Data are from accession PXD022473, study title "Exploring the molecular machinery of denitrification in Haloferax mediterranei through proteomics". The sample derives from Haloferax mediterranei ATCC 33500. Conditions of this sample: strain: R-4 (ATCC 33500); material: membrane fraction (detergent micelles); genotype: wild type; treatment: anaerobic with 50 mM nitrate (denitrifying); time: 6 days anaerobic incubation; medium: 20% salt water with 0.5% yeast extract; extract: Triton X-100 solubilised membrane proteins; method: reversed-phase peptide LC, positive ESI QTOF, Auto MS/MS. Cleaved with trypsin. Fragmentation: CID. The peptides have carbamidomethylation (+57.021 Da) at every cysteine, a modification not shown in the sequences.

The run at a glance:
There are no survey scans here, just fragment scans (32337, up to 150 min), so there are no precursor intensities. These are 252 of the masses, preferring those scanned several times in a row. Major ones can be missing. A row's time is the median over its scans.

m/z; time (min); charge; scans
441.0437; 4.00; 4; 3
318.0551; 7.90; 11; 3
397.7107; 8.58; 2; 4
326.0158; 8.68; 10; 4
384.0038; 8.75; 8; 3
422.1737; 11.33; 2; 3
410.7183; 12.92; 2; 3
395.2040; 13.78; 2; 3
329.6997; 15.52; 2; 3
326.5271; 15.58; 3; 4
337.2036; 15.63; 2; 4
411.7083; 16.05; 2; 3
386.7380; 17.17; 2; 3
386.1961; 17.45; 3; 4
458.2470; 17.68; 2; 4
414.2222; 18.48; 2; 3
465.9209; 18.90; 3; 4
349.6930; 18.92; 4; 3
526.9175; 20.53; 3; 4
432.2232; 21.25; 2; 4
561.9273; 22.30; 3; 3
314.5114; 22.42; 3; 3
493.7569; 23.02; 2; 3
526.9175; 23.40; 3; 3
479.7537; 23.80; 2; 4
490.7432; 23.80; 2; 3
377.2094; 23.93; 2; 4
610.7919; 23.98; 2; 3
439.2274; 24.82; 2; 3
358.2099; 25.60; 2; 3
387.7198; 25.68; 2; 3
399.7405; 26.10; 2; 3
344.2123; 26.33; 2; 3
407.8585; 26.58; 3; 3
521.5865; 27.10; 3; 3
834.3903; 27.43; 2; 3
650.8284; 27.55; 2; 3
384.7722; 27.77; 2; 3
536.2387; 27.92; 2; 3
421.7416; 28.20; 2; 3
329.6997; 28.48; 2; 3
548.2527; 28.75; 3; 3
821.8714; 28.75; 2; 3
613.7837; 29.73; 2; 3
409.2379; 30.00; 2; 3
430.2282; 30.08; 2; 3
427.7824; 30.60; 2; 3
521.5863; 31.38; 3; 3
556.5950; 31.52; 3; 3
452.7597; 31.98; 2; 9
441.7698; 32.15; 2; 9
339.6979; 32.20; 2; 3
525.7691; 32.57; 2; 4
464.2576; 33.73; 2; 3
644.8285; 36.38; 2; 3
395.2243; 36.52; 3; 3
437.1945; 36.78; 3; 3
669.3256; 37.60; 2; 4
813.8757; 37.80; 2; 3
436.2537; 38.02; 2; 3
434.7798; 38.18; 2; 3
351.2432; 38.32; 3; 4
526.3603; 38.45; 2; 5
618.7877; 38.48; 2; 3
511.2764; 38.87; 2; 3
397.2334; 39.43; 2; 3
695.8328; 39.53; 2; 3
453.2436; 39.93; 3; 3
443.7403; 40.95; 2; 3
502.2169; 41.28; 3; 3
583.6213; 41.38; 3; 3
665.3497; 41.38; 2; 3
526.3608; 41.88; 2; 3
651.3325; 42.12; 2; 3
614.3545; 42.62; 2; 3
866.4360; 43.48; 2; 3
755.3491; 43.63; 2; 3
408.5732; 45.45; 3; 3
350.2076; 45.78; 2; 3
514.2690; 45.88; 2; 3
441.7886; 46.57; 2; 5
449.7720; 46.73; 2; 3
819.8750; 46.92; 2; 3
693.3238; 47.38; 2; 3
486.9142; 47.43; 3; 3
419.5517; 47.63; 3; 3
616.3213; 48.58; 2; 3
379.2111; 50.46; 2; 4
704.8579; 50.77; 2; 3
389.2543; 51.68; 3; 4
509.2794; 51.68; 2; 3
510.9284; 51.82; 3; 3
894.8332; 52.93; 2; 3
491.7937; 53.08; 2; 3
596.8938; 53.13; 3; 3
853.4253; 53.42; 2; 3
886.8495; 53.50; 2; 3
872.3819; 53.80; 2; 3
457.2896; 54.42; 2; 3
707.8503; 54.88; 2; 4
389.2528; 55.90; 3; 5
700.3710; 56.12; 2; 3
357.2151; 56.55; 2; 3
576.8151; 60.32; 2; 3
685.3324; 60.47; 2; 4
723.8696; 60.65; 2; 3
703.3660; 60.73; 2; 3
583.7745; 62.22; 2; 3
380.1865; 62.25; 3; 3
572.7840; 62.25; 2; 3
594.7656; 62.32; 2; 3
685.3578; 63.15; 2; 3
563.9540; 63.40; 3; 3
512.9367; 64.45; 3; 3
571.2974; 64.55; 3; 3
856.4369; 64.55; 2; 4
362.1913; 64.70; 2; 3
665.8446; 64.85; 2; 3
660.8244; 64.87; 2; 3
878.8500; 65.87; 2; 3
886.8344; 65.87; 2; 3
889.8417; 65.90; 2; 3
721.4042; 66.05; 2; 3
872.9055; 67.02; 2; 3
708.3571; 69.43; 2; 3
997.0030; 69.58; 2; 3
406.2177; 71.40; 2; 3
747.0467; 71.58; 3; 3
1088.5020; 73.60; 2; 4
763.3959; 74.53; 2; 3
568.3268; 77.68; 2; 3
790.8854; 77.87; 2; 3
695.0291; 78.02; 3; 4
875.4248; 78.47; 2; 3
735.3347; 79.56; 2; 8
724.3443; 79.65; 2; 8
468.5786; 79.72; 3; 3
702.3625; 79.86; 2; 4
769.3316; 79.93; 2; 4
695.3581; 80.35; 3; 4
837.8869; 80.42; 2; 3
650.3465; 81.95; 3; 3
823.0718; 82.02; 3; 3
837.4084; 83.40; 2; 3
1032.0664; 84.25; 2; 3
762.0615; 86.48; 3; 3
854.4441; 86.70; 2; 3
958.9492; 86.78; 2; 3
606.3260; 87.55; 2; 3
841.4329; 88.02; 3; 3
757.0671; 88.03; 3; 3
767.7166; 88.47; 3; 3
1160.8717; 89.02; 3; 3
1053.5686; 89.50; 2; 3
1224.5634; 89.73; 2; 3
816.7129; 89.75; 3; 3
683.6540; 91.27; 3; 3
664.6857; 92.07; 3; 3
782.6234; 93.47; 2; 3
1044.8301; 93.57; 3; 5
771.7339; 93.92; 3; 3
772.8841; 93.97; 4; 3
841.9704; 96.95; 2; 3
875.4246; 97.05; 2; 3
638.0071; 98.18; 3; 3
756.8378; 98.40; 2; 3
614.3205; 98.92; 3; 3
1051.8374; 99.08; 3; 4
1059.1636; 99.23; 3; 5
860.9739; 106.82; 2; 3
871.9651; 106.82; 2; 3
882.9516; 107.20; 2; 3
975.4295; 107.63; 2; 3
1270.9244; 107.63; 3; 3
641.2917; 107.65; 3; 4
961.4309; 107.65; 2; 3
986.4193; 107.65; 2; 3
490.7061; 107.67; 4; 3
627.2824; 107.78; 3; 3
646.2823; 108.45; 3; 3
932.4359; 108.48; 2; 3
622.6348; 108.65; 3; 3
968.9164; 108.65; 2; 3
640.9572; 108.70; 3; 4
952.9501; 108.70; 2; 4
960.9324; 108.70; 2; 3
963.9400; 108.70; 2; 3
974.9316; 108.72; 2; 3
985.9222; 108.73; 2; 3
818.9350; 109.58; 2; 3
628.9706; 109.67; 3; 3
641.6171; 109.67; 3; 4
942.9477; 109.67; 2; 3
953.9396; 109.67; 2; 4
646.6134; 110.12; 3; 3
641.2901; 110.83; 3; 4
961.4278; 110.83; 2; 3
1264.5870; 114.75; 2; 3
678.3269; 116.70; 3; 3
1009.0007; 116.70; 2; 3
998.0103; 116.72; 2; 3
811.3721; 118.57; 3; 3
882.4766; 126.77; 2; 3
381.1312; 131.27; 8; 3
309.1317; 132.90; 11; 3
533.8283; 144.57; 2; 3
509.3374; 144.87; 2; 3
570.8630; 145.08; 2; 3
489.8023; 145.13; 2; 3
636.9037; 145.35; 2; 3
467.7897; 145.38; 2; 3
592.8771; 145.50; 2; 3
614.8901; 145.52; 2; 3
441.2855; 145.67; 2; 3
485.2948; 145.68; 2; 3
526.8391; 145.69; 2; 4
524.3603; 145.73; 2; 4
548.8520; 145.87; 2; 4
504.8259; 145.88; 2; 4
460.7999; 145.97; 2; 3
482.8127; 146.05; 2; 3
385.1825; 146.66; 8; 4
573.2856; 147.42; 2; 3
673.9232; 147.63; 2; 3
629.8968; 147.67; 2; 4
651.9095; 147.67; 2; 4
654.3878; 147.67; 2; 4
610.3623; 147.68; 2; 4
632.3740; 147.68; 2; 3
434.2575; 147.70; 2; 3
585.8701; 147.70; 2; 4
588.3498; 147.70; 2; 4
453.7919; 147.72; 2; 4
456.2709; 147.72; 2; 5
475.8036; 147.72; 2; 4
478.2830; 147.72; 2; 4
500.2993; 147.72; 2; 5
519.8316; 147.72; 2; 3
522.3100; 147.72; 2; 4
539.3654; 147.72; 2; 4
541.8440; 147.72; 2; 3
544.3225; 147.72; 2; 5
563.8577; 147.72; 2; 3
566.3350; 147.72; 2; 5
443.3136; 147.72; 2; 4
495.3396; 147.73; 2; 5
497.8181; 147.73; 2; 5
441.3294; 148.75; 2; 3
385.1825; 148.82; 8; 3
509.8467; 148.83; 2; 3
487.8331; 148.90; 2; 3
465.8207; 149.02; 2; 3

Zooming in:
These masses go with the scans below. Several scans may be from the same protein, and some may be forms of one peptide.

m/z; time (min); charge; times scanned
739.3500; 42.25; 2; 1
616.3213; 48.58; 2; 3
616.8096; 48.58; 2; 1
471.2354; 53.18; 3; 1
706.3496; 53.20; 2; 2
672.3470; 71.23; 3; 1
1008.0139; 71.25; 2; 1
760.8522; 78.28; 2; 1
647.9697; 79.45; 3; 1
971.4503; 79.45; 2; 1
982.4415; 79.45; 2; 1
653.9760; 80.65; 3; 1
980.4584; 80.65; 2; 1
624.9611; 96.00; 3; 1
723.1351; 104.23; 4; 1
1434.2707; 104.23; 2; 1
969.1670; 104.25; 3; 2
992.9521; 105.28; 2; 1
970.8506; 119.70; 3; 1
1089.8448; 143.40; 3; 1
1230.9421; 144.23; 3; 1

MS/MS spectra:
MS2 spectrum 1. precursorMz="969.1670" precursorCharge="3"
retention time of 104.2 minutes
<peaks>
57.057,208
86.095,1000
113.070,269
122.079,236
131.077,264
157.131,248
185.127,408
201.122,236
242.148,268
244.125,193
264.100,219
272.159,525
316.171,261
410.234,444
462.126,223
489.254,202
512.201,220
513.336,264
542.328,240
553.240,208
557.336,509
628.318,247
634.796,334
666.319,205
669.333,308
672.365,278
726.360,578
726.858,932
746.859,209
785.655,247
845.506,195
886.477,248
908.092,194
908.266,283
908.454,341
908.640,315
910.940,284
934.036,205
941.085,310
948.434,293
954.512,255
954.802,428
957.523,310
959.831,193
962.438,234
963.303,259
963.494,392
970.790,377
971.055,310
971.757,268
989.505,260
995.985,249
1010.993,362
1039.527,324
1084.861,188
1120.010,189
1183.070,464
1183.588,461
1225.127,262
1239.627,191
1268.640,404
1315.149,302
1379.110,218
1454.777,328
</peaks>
Fragment assignments: 557.336 [y(5)], 672.365 [y(6)], 886.477 [y(8)], 957.523 [y(9)], 1454.777 [y(14)], 910.940 [y(18) 2+], 995.985 [y(20) 2+], 1183.070 [y(24) 2+], 1239.627 [y(25) 2+], 185.127 [b(2)], 272.159 [b(3)], 410.234 [b(5)-H2O], 954.512 [b(11)-H2O], 157.131 [a(2)], 963.494 [parent-NH3 3+], 242.148 [int. GLA], 86.095 [imm(L/I)]
ID: LASVGITSVSGLAAADPSEIAATIDVPVSR with a calcium ion in place of two protons (+37.947 Da); the site is not settled
Probability: 0.40
Protein: Poly(3-hydroxyalkanoate) polymerase subunit PhaC (phaC, I3R9Z4), if the peptide is right

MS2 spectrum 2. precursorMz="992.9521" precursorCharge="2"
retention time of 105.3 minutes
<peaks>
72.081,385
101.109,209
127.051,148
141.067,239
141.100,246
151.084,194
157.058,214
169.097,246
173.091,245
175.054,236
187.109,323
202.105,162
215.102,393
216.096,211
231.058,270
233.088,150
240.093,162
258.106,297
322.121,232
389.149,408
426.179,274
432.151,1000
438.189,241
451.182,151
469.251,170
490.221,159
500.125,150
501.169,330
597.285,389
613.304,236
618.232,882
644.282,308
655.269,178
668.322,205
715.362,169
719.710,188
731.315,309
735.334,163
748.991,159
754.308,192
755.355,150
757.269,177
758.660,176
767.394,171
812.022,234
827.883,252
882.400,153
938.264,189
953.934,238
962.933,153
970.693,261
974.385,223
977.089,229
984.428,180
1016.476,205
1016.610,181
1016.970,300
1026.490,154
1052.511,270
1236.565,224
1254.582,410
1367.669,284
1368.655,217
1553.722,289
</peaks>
Fragment assignments: 597.285 [y(5)], 668.322 [y(6)], 767.394 [y(7)], 1052.511 [y(10)], 1254.582 [y(12)], 1367.669 [y(13)], 1553.722 [y(14)], 175.054 [b(1)], 432.151 [b(3)], 618.232 [b(4)], 731.315 [b(5)], 1236.565 [y(12)-H2O], 984.428 [parent-NH3 2+], 258.106 [int. AGE], 451.182 [int. GETY], 72.081 [imm(V)]
ID: (carb)-MEQWLSDGIDVAGETYK
Probability: 0.90
Protein: Poly(3-hydroxyalkanoate) polymerase subunit PhaC (phaC, I3R9Z4)

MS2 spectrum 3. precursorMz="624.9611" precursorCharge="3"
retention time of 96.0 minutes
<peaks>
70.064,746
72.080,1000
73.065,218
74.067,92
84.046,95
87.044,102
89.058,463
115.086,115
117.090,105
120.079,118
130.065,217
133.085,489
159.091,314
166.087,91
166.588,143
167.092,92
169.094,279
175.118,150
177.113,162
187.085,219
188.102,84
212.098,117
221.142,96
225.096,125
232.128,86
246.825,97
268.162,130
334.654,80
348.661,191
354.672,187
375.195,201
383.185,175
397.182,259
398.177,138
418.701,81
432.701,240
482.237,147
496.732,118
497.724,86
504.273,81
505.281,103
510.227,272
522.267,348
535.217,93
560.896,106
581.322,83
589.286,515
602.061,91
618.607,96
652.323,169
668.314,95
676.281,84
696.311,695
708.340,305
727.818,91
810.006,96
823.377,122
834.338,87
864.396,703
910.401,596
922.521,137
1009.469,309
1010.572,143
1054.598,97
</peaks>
Fragment assignments: 175.118 [y(1)], 375.195 [y(3)], 188.102 [y(3) 2+], 522.267 [y(4)], 708.340 [y(5)], 354.672 [y(5) 2+], 823.377 [y(6)], 910.401 [y(7)], 1009.469 [y(8)], 589.286 [y(10) 2+], 225.096 [b(2)], 510.227 [b(5)], 696.311 [b(6)], 348.661 [b(6) 2+], 397.182 [b(7) 2+], 864.396 [b(8)], 432.701 [b(8) 2+], 482.237 [b(9) 2+], 496.732 [y(8)-NH3 2+], 668.314 [a(6)], 268.162 [int. PAV], 70.064 [imm(P)], 72.080 [imm(V)], 120.079 [imm(F)], 159.091 [imm(W)]
ID: SHGDLWPAVSDWFAER
Probability: 0.99
Protein: Poly(3-hydroxyalkanoate) polymerase subunit PhaC (phaC, I3R9Z4)

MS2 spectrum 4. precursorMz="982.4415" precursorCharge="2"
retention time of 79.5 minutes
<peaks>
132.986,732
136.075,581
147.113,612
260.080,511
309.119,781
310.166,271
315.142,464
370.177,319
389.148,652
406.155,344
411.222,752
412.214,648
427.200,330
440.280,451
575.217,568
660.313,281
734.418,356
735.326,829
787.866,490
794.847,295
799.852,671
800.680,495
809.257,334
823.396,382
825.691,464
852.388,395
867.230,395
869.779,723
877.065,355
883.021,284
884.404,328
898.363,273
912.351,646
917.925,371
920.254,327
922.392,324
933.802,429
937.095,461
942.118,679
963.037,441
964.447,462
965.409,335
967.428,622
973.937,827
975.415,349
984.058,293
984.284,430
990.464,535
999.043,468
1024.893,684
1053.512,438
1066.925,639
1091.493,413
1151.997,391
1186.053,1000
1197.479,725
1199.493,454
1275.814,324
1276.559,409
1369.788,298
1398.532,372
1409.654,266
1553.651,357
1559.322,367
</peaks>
Fragment assignments: 147.113 [y(1)], 411.222 [y(3)], 1276.559 [y(12)], 852.388 [y(15) 2+], 389.148 [b(3)], 912.351 [b(7)], 1197.479 [b(10)], 1553.651 [b(14)], 136.075 [imm(Y)]
ID: MEQWLSDGIDVAGETYK with a sodium ion in place of a proton (+21.982 Da); the site is not settled
Probability: 0.35
Protein: Poly(3-hydroxyalkanoate) polymerase subunit PhaC (phaC, I3R9Z4), if the peptide is right

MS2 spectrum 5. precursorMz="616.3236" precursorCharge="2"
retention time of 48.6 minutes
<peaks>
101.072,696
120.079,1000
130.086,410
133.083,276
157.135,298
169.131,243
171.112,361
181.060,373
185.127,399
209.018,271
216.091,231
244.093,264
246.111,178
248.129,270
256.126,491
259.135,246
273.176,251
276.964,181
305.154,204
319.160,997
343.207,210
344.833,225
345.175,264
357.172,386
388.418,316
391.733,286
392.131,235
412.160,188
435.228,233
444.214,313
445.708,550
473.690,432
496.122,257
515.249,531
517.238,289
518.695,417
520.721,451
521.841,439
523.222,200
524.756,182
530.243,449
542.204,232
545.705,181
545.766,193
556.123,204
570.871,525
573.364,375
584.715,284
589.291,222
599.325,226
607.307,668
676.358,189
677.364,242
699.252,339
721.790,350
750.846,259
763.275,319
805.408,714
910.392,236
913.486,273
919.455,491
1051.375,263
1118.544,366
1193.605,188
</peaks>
Fragment assignments: 319.160 [y(3)], 676.358 [y(6)], 805.408 [y(7)], 919.455 [y(8)], 1118.544 [y(10)], 185.127 [b(2)], 913.486 [b(8)], 130.086 [y(1)-NH3], 515.249 [y(9)-H2O 2+], 157.135 [a(2)], 607.307 [parent-H2O 2+], 357.172 [int. NEL], 101.072 [imm(Q)]
ID: LAQNELMLDGK
Probability: 0.99
Protein: Poly(3-hydroxyalkanoate) polymerase subunit PhaC (phaC, I3R9Z4)

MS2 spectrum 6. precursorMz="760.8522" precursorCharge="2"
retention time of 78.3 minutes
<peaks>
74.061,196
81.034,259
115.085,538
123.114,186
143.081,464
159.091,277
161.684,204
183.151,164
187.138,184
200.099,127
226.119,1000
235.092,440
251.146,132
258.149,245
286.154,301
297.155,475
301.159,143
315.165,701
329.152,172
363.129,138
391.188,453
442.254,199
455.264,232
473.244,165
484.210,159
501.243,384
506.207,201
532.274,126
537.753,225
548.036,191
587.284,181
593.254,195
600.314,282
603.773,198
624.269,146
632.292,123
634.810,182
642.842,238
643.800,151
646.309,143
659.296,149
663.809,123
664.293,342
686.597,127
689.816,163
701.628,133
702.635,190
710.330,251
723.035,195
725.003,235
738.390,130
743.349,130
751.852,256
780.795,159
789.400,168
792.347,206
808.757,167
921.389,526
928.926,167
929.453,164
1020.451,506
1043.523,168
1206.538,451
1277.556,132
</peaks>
Fragment assignments: 235.092 [y(2)], 391.188 [y(3)], 593.254 [y(5)], 664.293 [y(6)], 792.347 [y(7)], 921.389 [y(8)], 1020.451 [y(9)], 1206.538 [y(10)], 603.773 [y(10) 2+], 1277.556 [y(11)], 689.816 [y(12) 2+], 143.081 [b(1)], 315.165 [b(3)], 501.243 [b(4)], 600.314 [b(5)], 643.800 [b(11) 2+], 226.119 [b(2)-H2O], 297.155 [b(3)-H2O], 634.810 [b(11)-H2O 2+], 115.085 [a(1)], 751.852 [parent-H2O 2+], 286.154 [int. WV], 159.091 [imm(W)]
ID: (carb)-VTAWVEQASDRTD
Probability: 0.90
Protein: Poly(3-hydroxyalkanoate) polymerase subunit PhaC (phaC, I3R9Z4)

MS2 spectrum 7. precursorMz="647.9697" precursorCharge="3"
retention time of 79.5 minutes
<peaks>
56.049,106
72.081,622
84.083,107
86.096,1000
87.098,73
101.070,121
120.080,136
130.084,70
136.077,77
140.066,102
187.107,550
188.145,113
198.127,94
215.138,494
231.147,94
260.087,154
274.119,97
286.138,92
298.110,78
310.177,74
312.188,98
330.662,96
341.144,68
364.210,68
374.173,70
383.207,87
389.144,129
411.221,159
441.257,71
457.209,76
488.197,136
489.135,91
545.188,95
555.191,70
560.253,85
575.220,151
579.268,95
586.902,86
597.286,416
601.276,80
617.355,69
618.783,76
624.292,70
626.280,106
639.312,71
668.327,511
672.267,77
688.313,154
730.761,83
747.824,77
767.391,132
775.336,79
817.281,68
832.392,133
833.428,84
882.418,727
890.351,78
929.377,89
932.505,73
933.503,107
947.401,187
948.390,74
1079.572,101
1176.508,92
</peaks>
Relative to scan 2, the neutral mass is about 43.00 Da lighter. The peaks in common include that scan's y(5), y(6) and y(7). Shifted by that mass: that scan's b(3) to 389.144, b(4) to 575.220, b(5) to 688.313.
Fragment assignments: 310.177 [y(2)], 411.221 [y(3)], 597.286 [y(5)], 668.327 [y(6)], 767.391 [y(7)], 882.418 [y(8)], 389.144 [b(3)], 575.220 [b(4)], 688.313 [b(5)], 775.336 [b(6)], 947.401 [b(8)], 130.084 [y(1)-NH3], 579.268 [y(5)-H2O], 618.783 [y(12)-H2O 2+], 832.392 [y(15)-H2O 2+], 929.377 [b(8)-H2O], 260.087 [int. SDG], 286.138 [int. DGI], 72.081 [imm(V)], 86.096 [imm(L/I)], 101.070 [imm(Q)], 136.077 [imm(Y)], 87.098 [imm(L/I) 13C]
ID: MEQWLSDGIDVAGETYK
Probability: 0.99
Protein: Poly(3-hydroxyalkanoate) polymerase subunit PhaC (phaC, I3R9Z4)

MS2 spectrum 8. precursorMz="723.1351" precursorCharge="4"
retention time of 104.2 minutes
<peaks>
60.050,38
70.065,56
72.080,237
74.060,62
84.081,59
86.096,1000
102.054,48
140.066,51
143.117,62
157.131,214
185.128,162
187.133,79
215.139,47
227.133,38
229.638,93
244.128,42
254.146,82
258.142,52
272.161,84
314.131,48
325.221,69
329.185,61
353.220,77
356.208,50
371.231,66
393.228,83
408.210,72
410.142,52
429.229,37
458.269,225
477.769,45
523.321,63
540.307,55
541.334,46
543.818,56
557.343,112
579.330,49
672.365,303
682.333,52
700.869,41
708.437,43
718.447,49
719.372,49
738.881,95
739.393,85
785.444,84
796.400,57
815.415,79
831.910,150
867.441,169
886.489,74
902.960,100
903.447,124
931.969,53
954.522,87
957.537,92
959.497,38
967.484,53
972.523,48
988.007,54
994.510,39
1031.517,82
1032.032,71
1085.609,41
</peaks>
Fragment assignments: 458.269 [y(4)], 229.638 [y(4) 2+], 557.343 [y(5)], 672.365 [y(6)], 785.444 [y(7)], 393.228 [y(7) 2+], 886.489 [y(8)], 957.537 [y(9)], 738.881 [y(14) 2+], 796.400 [y(15) 2+], 831.910 [y(16) 2+], 867.441 [y(17) 2+], 902.960 [y(18) 2+], 959.497 [y(19) 2+], 988.007 [y(20) 2+], 1031.517 [y(21) 2+], 185.128 [b(2)], 272.161 [b(3)], 371.231 [b(4)], 541.334 [b(6)], 972.523 [b(11)], 1085.609 [b(12)], 540.307 [y(5)-NH3], 254.146 [b(3)-H2O], 353.220 [b(4)-H2O], 523.321 [b(6)-H2O], 954.522 [b(11)-H2O], 157.131 [a(2)], 215.139 [int. IT], 244.128 [int. SVG], 258.142 [int. ASV], 70.065 [imm(P)], 72.080 [imm(V)], 74.060 [imm(T)], 86.096 [imm(L/I)]
ID: LASVGITSVSGLAAADPSEIAATIDVPVSR + a sodium ion in place of a proton (+21.982 Da) (site open)
Probability: 0.90
Protein: Poly(3-hydroxyalkanoate) polymerase subunit PhaC (phaC, I3R9Z4)

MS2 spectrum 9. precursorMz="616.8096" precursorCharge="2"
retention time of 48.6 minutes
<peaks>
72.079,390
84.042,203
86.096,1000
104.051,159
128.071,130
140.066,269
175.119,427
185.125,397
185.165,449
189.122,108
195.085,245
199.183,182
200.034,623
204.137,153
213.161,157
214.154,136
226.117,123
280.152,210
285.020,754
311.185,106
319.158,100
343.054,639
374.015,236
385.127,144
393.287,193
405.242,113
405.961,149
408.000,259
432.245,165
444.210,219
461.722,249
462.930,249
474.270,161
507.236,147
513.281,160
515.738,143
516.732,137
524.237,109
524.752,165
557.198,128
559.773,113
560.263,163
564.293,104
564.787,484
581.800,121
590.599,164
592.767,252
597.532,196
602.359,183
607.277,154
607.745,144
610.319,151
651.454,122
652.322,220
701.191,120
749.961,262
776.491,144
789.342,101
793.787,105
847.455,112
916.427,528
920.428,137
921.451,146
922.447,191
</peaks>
Fragment assignments: 204.137 [y(2)], 319.158 [y(3)], 432.245 [y(4)], 920.428 [y(8)], 524.752 [y(9) 2+], 560.263 [y(10) 2+], 185.125 [b(2)], 515.738 [y(9)-H2O 2+], 652.322 [b(6)-H2O], 86.096 [imm(L/I)], 104.051 [imm(M)]
ID: LAQN(deam)ELMLDGK
Probability: 0.30
Protein: Poly(3-hydroxyalkanoate) polymerase subunit PhaC (phaC, I3R9Z4), if the peptide is right

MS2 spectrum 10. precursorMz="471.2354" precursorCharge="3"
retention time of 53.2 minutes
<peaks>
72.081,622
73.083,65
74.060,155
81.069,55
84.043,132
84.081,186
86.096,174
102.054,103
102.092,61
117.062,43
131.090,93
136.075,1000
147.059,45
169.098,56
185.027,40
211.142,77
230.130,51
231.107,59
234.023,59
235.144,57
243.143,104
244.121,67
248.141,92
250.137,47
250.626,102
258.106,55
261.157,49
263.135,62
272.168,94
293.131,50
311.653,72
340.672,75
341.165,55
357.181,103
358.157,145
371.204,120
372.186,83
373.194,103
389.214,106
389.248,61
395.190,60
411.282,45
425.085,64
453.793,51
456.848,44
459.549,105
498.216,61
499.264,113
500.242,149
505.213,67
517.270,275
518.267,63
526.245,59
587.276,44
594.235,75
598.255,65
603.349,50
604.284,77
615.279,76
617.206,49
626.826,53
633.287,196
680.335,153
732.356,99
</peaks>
Fragment assignments: 74.060 [y(1) 2+], 261.157 [y(2)], 517.270 [y(4)], 680.335 [y(5)], 340.672 [y(5) 2+], 389.214 [b(3)], 518.267 [b(4)], 633.287 [b(5)], 732.356 [b(6)], 243.143 [y(2)-H2O], 499.264 [y(4)-H2O], 250.626 [y(4)-NH3 2+], 371.204 [b(3)-H2O], 372.186 [b(3)-NH3], 615.279 [b(5)-H2O], 248.141 [a(2)], 72.081 [imm(V)], 84.081 [imm(K-NH3)], 86.096 [imm(L/I)], 102.054 [imm(E)], 136.075 [imm(Y)], 73.083 [imm(V) 13C]
ID: QFLEDVYQQNK
Probability: 0.99
Protein: Poly(3-hydroxyalkanoate) polymerase subunit PhaC (phaC, I3R9Z4)

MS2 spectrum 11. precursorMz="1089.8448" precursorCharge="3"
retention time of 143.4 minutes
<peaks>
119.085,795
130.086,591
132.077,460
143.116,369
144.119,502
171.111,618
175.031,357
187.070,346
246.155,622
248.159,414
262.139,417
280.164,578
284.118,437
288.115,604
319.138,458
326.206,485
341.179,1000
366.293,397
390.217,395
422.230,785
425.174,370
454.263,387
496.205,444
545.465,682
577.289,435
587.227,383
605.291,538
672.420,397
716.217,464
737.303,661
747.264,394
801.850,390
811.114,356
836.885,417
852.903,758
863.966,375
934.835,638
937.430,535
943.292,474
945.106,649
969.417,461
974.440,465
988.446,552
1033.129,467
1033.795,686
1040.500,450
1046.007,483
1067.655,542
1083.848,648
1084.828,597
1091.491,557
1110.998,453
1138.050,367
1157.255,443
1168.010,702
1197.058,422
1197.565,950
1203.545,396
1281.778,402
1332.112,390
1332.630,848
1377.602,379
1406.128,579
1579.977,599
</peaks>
Fragment assignments: no assignments
ID: no reliable match

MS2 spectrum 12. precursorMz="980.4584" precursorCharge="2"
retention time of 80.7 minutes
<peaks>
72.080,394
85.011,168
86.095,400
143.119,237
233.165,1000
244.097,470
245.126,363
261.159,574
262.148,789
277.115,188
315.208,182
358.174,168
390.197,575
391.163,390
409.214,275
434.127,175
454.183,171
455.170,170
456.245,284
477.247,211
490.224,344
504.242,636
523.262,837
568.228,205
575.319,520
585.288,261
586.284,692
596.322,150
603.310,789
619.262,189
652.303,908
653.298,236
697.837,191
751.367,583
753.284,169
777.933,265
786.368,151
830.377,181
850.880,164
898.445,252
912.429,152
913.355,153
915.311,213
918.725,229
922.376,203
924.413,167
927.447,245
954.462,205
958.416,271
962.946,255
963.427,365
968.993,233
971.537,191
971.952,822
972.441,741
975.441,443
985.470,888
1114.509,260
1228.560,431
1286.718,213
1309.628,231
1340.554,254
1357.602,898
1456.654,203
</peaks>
Fragment assignments: 262.148 [y(2)], 409.214 [y(3)], 523.262 [y(4)], 652.303 [y(5)], 751.367 [y(6)], 898.445 [y(7)], 985.470 [y(8)], 1114.509 [y(9)], 1228.560 [y(10)], 1357.602 [y(11)], 1456.654 [y(12)], 261.159 [b(2)], 390.197 [b(3)], 504.242 [b(4)], 603.310 [b(5)], 975.441 [b(8)], 245.126 [y(2)-NH3], 1340.554 [y(11)-NH3], 586.284 [b(5)-NH3], 958.416 [b(8)-NH3], 233.165 [a(2)], 575.319 [a(5)], 971.952 [parent-NH3 2+], 277.115 [int. FE], 391.163 [int. FEN], 490.224 [int. FENV], 72.080 [imm(V)], 86.095 [imm(L/I)]
ID: LFENVENESFVENFSR
Probability: 0.99
Protein: Poly(3-hydroxyalkanoate) polymerase subunit PhaC (phaC, I3R9Z4)

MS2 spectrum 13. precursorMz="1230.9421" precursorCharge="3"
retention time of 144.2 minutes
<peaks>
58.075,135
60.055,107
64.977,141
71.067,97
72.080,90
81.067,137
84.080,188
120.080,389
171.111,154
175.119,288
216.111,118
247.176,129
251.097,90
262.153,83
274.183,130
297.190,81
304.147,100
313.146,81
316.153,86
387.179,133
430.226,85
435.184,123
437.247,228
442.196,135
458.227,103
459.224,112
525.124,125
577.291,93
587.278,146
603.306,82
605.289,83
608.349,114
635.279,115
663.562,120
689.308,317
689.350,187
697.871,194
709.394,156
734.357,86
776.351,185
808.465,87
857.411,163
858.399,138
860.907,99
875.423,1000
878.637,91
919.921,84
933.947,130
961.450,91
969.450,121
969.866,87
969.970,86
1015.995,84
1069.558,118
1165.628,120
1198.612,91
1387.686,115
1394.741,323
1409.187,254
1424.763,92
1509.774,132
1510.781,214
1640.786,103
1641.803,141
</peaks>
Fragment assignments: 175.119 [y(1)], 274.183 [y(2)], 437.247 [y(3)], 608.349 [y(4)], 709.394 [y(5)], 808.465 [y(6)], 1069.558 [y(8)], 1198.612 [y(9)], 1394.741 [y(11)], 697.871 [y(11) 2+], 1509.774 [y(12)], 1640.786 [y(13)], 171.111 [b(2)], 387.179 [b(4)], 458.227 [b(5)], 605.289 [b(6)], 776.351 [b(8)], 875.423 [b(9)], 689.350 [y(11)-NH3 2+], 587.278 [b(6)-H2O], 857.411 [b(9)-H2O], 858.399 [b(9)-NH3], 430.226 [a(5)], 577.291 [a(6)], 435.184 [int. TDAF], 689.308 [int. PSEFLD], 72.080 [imm(V)], 120.080 [imm(F)], 1510.781 [y(12) 13C], 1641.803 [y(13) 13C]
ID: AVTDAFGNVPSEFLDVGFALMDPVENFVTK(carb)YVR
Probability: 0.90
Protein: Poly(3-hydroxyalkanoate) polymerase subunit PhaC (phaC, I3R9Z4)

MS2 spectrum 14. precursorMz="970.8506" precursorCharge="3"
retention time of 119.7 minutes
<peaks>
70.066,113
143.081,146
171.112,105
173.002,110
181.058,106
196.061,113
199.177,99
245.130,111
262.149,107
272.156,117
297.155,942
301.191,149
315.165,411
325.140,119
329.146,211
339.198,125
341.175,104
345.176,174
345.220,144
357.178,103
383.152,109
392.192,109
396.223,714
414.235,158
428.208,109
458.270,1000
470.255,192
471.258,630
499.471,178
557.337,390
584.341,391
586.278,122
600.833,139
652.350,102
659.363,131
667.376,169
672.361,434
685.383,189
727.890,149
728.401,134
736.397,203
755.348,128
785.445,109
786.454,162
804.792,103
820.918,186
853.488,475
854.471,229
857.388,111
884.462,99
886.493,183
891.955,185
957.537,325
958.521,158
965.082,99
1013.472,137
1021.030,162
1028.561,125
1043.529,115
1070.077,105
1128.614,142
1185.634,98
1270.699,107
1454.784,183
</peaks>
Compared with scan 8, the neutral mass is about 21.02 Da heavier. Recurring here: scan 8's y(4), y(5), y(6), y(7), y(8) and y(9).
Fragment assignments: 262.149 [y(2)], 458.270 [y(4)], 557.337 [y(5)], 672.361 [y(6)], 785.445 [y(7)], 886.493 [y(8)], 957.537 [y(9)], 1028.561 [y(10)], 1454.784 [y(14)], 727.890 [y(14) 2+], 820.918 [y(16) 2+], 891.955 [y(18) 2+], 1070.077 [y(22) 2+], 315.165 [b(3)], 414.235 [b(4)], 471.258 [b(5)], 584.341 [b(6)], 685.383 [b(7)], 958.521 [b(10)], 1128.614 [b(12)], 1270.699 [b(14)], 470.255 [y(9)-H2O 2+], 297.155 [b(3)-H2O], 396.223 [b(4)-H2O], 667.376 [b(7)-H2O], 853.488 [b(9)-H2O], 143.081 [int. AA], 171.112 [int. GI], 329.146 [int. AAAD], 70.066 [imm(P)]
ID: (carb)-LASVGITSVSGLAAADPSEIAATIDVPVSR
Probability: 0.90
Protein: Poly(3-hydroxyalkanoate) polymerase subunit PhaC (phaC, I3R9Z4)

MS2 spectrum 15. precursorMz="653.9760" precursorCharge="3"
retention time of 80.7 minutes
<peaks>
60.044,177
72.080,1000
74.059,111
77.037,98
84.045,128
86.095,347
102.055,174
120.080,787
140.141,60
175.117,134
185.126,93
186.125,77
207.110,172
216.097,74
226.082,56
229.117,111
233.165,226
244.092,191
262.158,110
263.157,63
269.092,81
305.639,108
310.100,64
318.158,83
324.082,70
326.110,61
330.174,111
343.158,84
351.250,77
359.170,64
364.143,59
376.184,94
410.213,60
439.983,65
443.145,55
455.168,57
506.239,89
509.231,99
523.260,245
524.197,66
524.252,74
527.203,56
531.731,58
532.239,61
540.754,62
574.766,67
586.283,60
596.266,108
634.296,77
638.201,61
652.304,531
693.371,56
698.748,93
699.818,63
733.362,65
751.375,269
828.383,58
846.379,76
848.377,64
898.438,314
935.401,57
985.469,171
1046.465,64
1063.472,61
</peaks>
The same neutral mass as scan 12, in a different charge state and at about the same time. The peaks in common include that scan's y(4), y(5), y(6), y(7) and y(8).
Fragment assignments: 175.117 [y(1)], 523.260 [y(4)], 652.304 [y(5)], 751.375 [y(6)], 376.184 [y(6) 2+], 898.438 [y(7)], 985.469 [y(8)], 846.379 [b(7)], 506.239 [y(4)-NH3], 634.296 [y(5)-H2O], 733.362 [y(6)-H2O], 586.283 [b(5)-NH3], 828.383 [b(7)-H2O], 233.165 [a(2)], 216.097 [int. EN-CO], 226.082 [int. EN-H2O], 229.117 [int. VE], 244.092 [int. EN], 343.158 [int. ENV], 60.044 [imm(S)], 72.080 [imm(V)], 84.045 [imm(E-H2O)], 86.095 [imm(L/I)], 102.055 [imm(E)], 120.080 [imm(F)]
ID: LFENVENESFVENFSR
Probability: 0.90
Protein: Poly(3-hydroxyalkanoate) polymerase subunit PhaC (phaC, I3R9Z4)

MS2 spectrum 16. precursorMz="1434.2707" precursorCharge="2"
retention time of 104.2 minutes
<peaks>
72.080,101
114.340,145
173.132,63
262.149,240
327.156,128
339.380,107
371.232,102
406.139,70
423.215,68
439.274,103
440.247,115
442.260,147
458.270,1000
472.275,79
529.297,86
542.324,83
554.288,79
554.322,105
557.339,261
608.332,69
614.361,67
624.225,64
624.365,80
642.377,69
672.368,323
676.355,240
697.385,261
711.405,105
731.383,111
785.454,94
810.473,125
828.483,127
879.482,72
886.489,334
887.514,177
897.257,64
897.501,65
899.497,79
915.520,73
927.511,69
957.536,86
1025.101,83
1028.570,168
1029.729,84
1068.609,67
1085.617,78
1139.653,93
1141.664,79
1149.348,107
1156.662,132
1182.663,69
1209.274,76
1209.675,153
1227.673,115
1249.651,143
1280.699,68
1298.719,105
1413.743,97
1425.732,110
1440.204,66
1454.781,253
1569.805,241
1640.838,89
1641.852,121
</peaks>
Against scan 8, this peptide measures about 21.98 Da lighter. Recurring here: scan 8's b(4), b(12), y(4), y(5), y(6), y(7), y(8) and y(9).
Fragment assignments: 262.149 [y(2)], 458.270 [y(4)], 557.339 [y(5)], 672.368 [y(6)], 785.454 [y(7)], 886.489 [y(8)], 957.536 [y(9)], 1028.570 [y(10)], 1141.664 [y(11)], 1454.781 [y(14)], 1569.805 [y(15)], 1640.838 [y(16)], 371.232 [b(4)], 642.377 [b(7)], 828.483 [b(9)], 915.520 [b(10)], 1085.617 [b(12)], 1156.662 [b(13)], 1227.673 [b(14)], 1298.719 [b(15)], 1413.743 [b(16)], 624.365 [b(7)-H2O], 711.405 [b(8)-H2O], 810.473 [b(9)-H2O], 897.501 [b(10)-H2O], 1209.675 [b(14)-H2O], 1280.699 [b(15)-H2O], 887.514 [a(10)], 1425.732 [parent-NH3 2+], 72.080 [imm(V)], 1641.852 [y(16) 13C]
ID: LASVGITSVSGLAAADPSEIAATIDVPVSR
Probability: 0.98
Protein: Poly(3-hydroxyalkanoate) polymerase subunit PhaC (phaC, I3R9Z4)

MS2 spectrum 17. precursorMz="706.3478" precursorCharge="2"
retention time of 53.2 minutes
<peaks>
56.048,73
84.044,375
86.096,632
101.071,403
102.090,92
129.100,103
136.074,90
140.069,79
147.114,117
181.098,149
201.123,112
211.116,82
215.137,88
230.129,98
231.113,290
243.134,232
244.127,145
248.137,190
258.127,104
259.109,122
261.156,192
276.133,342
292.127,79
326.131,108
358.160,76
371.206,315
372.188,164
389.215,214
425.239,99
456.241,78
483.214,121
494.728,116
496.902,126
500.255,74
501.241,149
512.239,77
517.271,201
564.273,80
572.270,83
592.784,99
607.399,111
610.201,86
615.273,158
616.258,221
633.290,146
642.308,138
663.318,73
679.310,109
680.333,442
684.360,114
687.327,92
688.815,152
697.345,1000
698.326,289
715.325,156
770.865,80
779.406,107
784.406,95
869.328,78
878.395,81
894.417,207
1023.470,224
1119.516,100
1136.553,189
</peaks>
Same neutral mass as scan 10, in a different charge state and at about the same time. Shared peaks include scan 10's b(3), b(5), y(2), y(4) and y(5).
Fragment assignments: 147.114 [y(1)], 261.156 [y(2)], 517.271 [y(4)], 680.333 [y(5)], 779.406 [y(6)], 894.417 [y(7)], 512.239 [y(8) 2+], 1136.553 [y(9)], 642.308 [y(10) 2+], 276.133 [b(2)], 389.215 [b(3)], 633.290 [b(5)], 1023.470 [b(8)], 129.100 [y(1)-H2O], 244.127 [y(2)-NH3], 663.318 [y(5)-NH3], 1119.516 [y(9)-NH3], 258.127 [b(2)-H2O], 259.109 [b(2)-NH3], 371.206 [b(3)-H2O], 372.188 [b(3)-NH3], 500.255 [b(4)-H2O], 501.241 [b(4)-NH3], 615.273 [b(5)-H2O], 616.258 [b(5)-NH3], 715.325 [b(6)-NH3], 878.395 [b(7)-NH3], 101.071 [a(1)], 248.137 [a(2)], 697.345 [parent-H2O 2+], 215.137 [int. LE-CO], 243.134 [int. LE], 292.127 [int. YQ], 358.160 [int. LED], 84.044 [imm(E-H2O)], 86.096 [imm(L/I)], 136.074 [imm(Y)]
ID: QFLEDVYQQNK
Probability: 0.99
Protein: Poly(3-hydroxyalkanoate) polymerase subunit PhaC (phaC, I3R9Z4)

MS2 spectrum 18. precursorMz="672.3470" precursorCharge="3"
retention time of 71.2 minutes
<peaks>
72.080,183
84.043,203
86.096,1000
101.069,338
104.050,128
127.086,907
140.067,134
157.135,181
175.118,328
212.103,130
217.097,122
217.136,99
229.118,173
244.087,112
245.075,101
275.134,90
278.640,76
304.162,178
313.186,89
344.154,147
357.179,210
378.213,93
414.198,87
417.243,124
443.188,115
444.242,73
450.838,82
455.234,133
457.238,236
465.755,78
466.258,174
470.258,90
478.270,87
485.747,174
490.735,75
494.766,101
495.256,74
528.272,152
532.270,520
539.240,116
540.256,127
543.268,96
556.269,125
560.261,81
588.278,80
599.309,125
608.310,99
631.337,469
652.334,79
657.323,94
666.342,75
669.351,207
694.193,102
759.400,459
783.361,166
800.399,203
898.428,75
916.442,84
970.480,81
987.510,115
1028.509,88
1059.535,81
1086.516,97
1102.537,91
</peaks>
Fragment assignments: 175.118 [y(1)], 304.162 [y(2)], 417.243 [y(3)], 532.270 [y(4)], 631.337 [y(5)], 759.400 [y(6)], 465.755 [y(7) 2+], 987.510 [y(8)], 1102.537 [y(9)], 608.310 [y(10) 2+], 313.186 [b(3)], 556.269 [b(5)], 669.351 [b(6)], 800.399 [b(7)], 1028.509 [b(9)], 457.238 [y(7)-NH3 2+], 970.480 [y(8)-NH3], 485.747 [y(8)-NH3 2+], 543.268 [y(9)-NH3 2+], 599.309 [y(10)-H2O 2+], 539.240 [b(5)-NH3], 652.334 [b(6)-NH3], 783.361 [b(7)-NH3], 157.135 [a(2)], 528.272 [a(5)], 666.342 [parent-H2O 3+], 229.118 [int. LD], 344.154 [int. DGK(carb)], 443.188 [int. AQNE], 72.080 [imm(V)], 84.043 [imm(E-H2O)], 86.096 [imm(L/I)], 101.069 [imm(Q)], 104.050 [imm(M)]
ID: LAQNELMLDGK(carb)QVDLER
Probability: 0.90
Protein: Poly(3-hydroxyalkanoate) polymerase subunit PhaC (phaC, I3R9Z4)

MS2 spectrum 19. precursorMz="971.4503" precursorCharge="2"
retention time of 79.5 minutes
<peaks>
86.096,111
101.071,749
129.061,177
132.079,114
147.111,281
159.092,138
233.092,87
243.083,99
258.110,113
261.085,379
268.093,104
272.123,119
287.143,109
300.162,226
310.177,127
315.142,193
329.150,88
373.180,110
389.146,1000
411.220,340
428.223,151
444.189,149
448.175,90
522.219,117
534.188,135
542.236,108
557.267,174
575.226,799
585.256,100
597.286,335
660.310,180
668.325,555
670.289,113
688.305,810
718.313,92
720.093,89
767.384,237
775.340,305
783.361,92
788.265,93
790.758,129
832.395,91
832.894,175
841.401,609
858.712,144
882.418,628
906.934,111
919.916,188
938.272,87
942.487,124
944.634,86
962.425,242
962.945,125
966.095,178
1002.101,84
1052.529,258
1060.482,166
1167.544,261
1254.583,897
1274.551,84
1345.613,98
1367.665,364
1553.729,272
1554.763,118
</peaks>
Same neutral mass as scan 7, at another charge and at about the same time. Shared peaks include scan 7's b(5), b(6), y(2), y(3), y(5), y(6), y(7) and y(8).
Fragment assignments: 147.111 [y(1)], 310.177 [y(2)], 411.220 [y(3)], 597.286 [y(5)], 668.325 [y(6)], 767.384 [y(7)], 882.418 [y(8)], 1052.529 [y(10)], 1167.544 [y(11)], 1254.583 [y(12)], 1367.665 [y(13)], 1553.729 [y(14)], 841.401 [y(15) 2+], 389.146 [b(3)], 575.226 [b(4)], 688.305 [b(5)], 775.340 [b(6)], 1060.482 [b(9)], 1274.551 [b(11)], 1345.613 [b(12)], 832.395 [y(15)-H2O 2+], 832.894 [y(15)-NH3 2+], 243.083 [b(2)-H2O], 670.289 [b(5)-H2O], 233.092 [a(2)], 660.310 [a(5)], 962.425 [parent-H2O 2+], 962.945 [parent-NH3 2+], 315.142 [int. QW], 444.189 [int. EQW], 557.267 [int. EQWL], 86.096 [imm(L/I)], 101.071 [imm(Q)], 159.092 [imm(W)]
ID: MEQWLSDGIDVAGETYK
Probability: 0.99
Protein: Poly(3-hydroxyalkanoate) polymerase subunit PhaC (phaC, I3R9Z4)

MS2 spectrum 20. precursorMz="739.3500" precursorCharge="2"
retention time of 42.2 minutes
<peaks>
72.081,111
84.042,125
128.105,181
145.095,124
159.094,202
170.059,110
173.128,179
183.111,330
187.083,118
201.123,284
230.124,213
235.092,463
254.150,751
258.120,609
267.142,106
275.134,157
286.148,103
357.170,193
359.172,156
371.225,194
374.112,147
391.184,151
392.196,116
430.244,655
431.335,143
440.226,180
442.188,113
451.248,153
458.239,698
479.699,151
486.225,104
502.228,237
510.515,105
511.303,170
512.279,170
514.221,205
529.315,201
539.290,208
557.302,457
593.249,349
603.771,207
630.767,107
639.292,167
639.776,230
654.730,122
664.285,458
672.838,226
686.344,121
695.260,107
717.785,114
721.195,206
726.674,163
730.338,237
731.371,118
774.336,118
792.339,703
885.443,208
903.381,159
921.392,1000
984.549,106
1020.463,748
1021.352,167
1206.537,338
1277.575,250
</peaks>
Relative to scan 6, the neutral mass is about 43.00 Da lighter. Recurring here: that scan's y(5), y(6), y(7), y(8), y(9), y(10), y(10) 2+ and y(11). Moved by the same mass: scan 6's b(4) to 458.239, b(5) to 557.302.
Fragment assignments: 235.092 [y(2)], 593.249 [y(5)], 664.285 [y(6)], 792.339 [y(7)], 921.392 [y(8)], 1020.463 [y(9)], 1206.537 [y(10)], 603.771 [y(10) 2+], 1277.575 [y(11)], 639.292 [y(11) 2+], 201.123 [b(2)], 458.239 [b(4)], 557.302 [b(5)], 686.344 [b(6)], 885.443 [b(8)], 672.838 [b(12) 2+], 774.336 [y(7)-H2O], 903.381 [y(8)-H2O], 502.228 [y(9)-NH3 2+], 630.767 [y(11)-NH3 2+], 183.111 [b(2)-H2O], 254.150 [b(3)-H2O], 440.226 [b(4)-H2O], 539.290 [b(5)-H2O], 173.128 [a(2)], 430.244 [a(4)], 529.315 [a(5)], 730.338 [parent-H2O 2+], 359.172 [int. TAW], 72.081 [imm(V)], 159.094 [imm(W)]
ID: VTAWVEQASDRTD
Probability: 0.99
Protein: Poly(3-hydroxyalkanoate) polymerase subunit PhaC (phaC, I3R9Z4)

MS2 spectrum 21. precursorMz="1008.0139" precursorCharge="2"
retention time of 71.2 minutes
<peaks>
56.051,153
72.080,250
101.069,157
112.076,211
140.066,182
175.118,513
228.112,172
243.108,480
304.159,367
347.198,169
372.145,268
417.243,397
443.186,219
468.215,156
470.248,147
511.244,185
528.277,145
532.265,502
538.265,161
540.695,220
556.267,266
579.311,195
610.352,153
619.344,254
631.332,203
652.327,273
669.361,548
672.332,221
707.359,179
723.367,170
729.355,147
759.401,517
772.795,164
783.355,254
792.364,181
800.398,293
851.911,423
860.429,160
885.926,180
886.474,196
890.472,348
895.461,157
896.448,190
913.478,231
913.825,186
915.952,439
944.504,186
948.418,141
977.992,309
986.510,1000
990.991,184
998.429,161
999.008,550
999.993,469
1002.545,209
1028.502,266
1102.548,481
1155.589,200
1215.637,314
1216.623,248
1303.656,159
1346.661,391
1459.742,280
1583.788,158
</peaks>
Fragment assignments: 175.118 [y(1)], 304.159 [y(2)], 417.243 [y(3)], 532.265 [y(4)], 631.332 [y(5)], 759.401 [y(6)], 1102.548 [y(9)], 1215.637 [y(10)], 1346.661 [y(11)], 1459.742 [y(12)], 851.911 [y(14) 2+], 915.952 [y(15) 2+], 556.267 [b(5)], 669.361 [b(6)], 800.398 [b(7)], 913.478 [b(8)], 1028.502 [b(9)], 538.265 [b(5)-H2O], 652.327 [b(6)-NH3], 783.355 [b(7)-NH3], 895.461 [b(8)-H2O], 896.448 [b(8)-NH3], 528.277 [a(5)], 999.008 [parent-H2O 2+], 243.108 [int. QN], 443.186 [int. AQNE], 72.080 [imm(V)], 101.069 [imm(Q)]
ID: LAQNELMLDGK(carb)QVDLER
Probability: 0.45
Protein: Poly(3-hydroxyalkanoate) polymerase subunit PhaC (phaC, I3R9Z4), if the peptide is right

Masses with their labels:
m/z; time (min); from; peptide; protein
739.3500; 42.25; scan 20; VTAWVEQASDRTD; phaC
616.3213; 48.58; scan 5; LAQNELMLDGK; phaC
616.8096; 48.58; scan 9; LAQN(deam)ELMLDGK (only a guess); phaC, if the peptide is right
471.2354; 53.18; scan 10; QFLEDVYQQNK; phaC
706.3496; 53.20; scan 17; QFLEDVYQQNK; phaC
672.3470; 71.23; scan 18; LAQNELMLDGK(carb)QVDLER; phaC
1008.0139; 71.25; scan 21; LAQNELMLDGK(carb)QVDLER (only a guess); phaC, if the peptide is right
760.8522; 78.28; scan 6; (carb)-VTAWVEQASDRTD; phaC
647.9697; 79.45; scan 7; MEQWLSDGIDVAGETYK; phaC
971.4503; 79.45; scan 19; MEQWLSDGIDVAGETYK; phaC
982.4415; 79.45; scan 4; MEQWLSDGIDVAGETYK and a sodium ion in place of a proton (+21.982 Da), position not fixed by the fragments (only a guess); phaC, if the peptide is right
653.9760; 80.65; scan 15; LFENVENESFVENFSR; phaC
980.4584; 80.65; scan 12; LFENVENESFVENFSR; phaC
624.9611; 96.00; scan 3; SHGDLWPAVSDWFAER; phaC
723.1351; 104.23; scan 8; LASVGITSVSGLAAADPSEIAATIDVPVSR with a sodium ion in place of a proton (+21.982 Da) (unlocalised); phaC
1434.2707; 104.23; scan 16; LASVGITSVSGLAAADPSEIAATIDVPVSR; phaC
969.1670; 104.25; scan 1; LASVGITSVSGLAAADPSEIAATIDVPVSR plus a calcium ion in place of two protons (+37.947 Da), site not determined (only a guess); phaC, if the peptide is right
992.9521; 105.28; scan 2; (carb)-MEQWLSDGIDVAGETYK; phaC
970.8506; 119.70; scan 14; (carb)-LASVGITSVSGLAAADPSEIAATIDVPVSR; phaC
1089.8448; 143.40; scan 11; no label; -
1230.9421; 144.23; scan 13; AVTDAFGNVPSEFLDVGFALMDPVENFVTK(carb)YVR; phaC

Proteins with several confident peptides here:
- Scans 2, 3, 5, 6, 7, 8, 10, 12, 13, 14, 15, 16, 17, 18, 19 and 20: 9 peptides of Poly(3-hydroxyalkanoate) polymerase subunit PhaC (phaC, I3R9Z4). These scans cover residues 199-292, 343-358 and 450-492 of its 492 residues. Scans 1, 4, 9 and 21 may belong here too.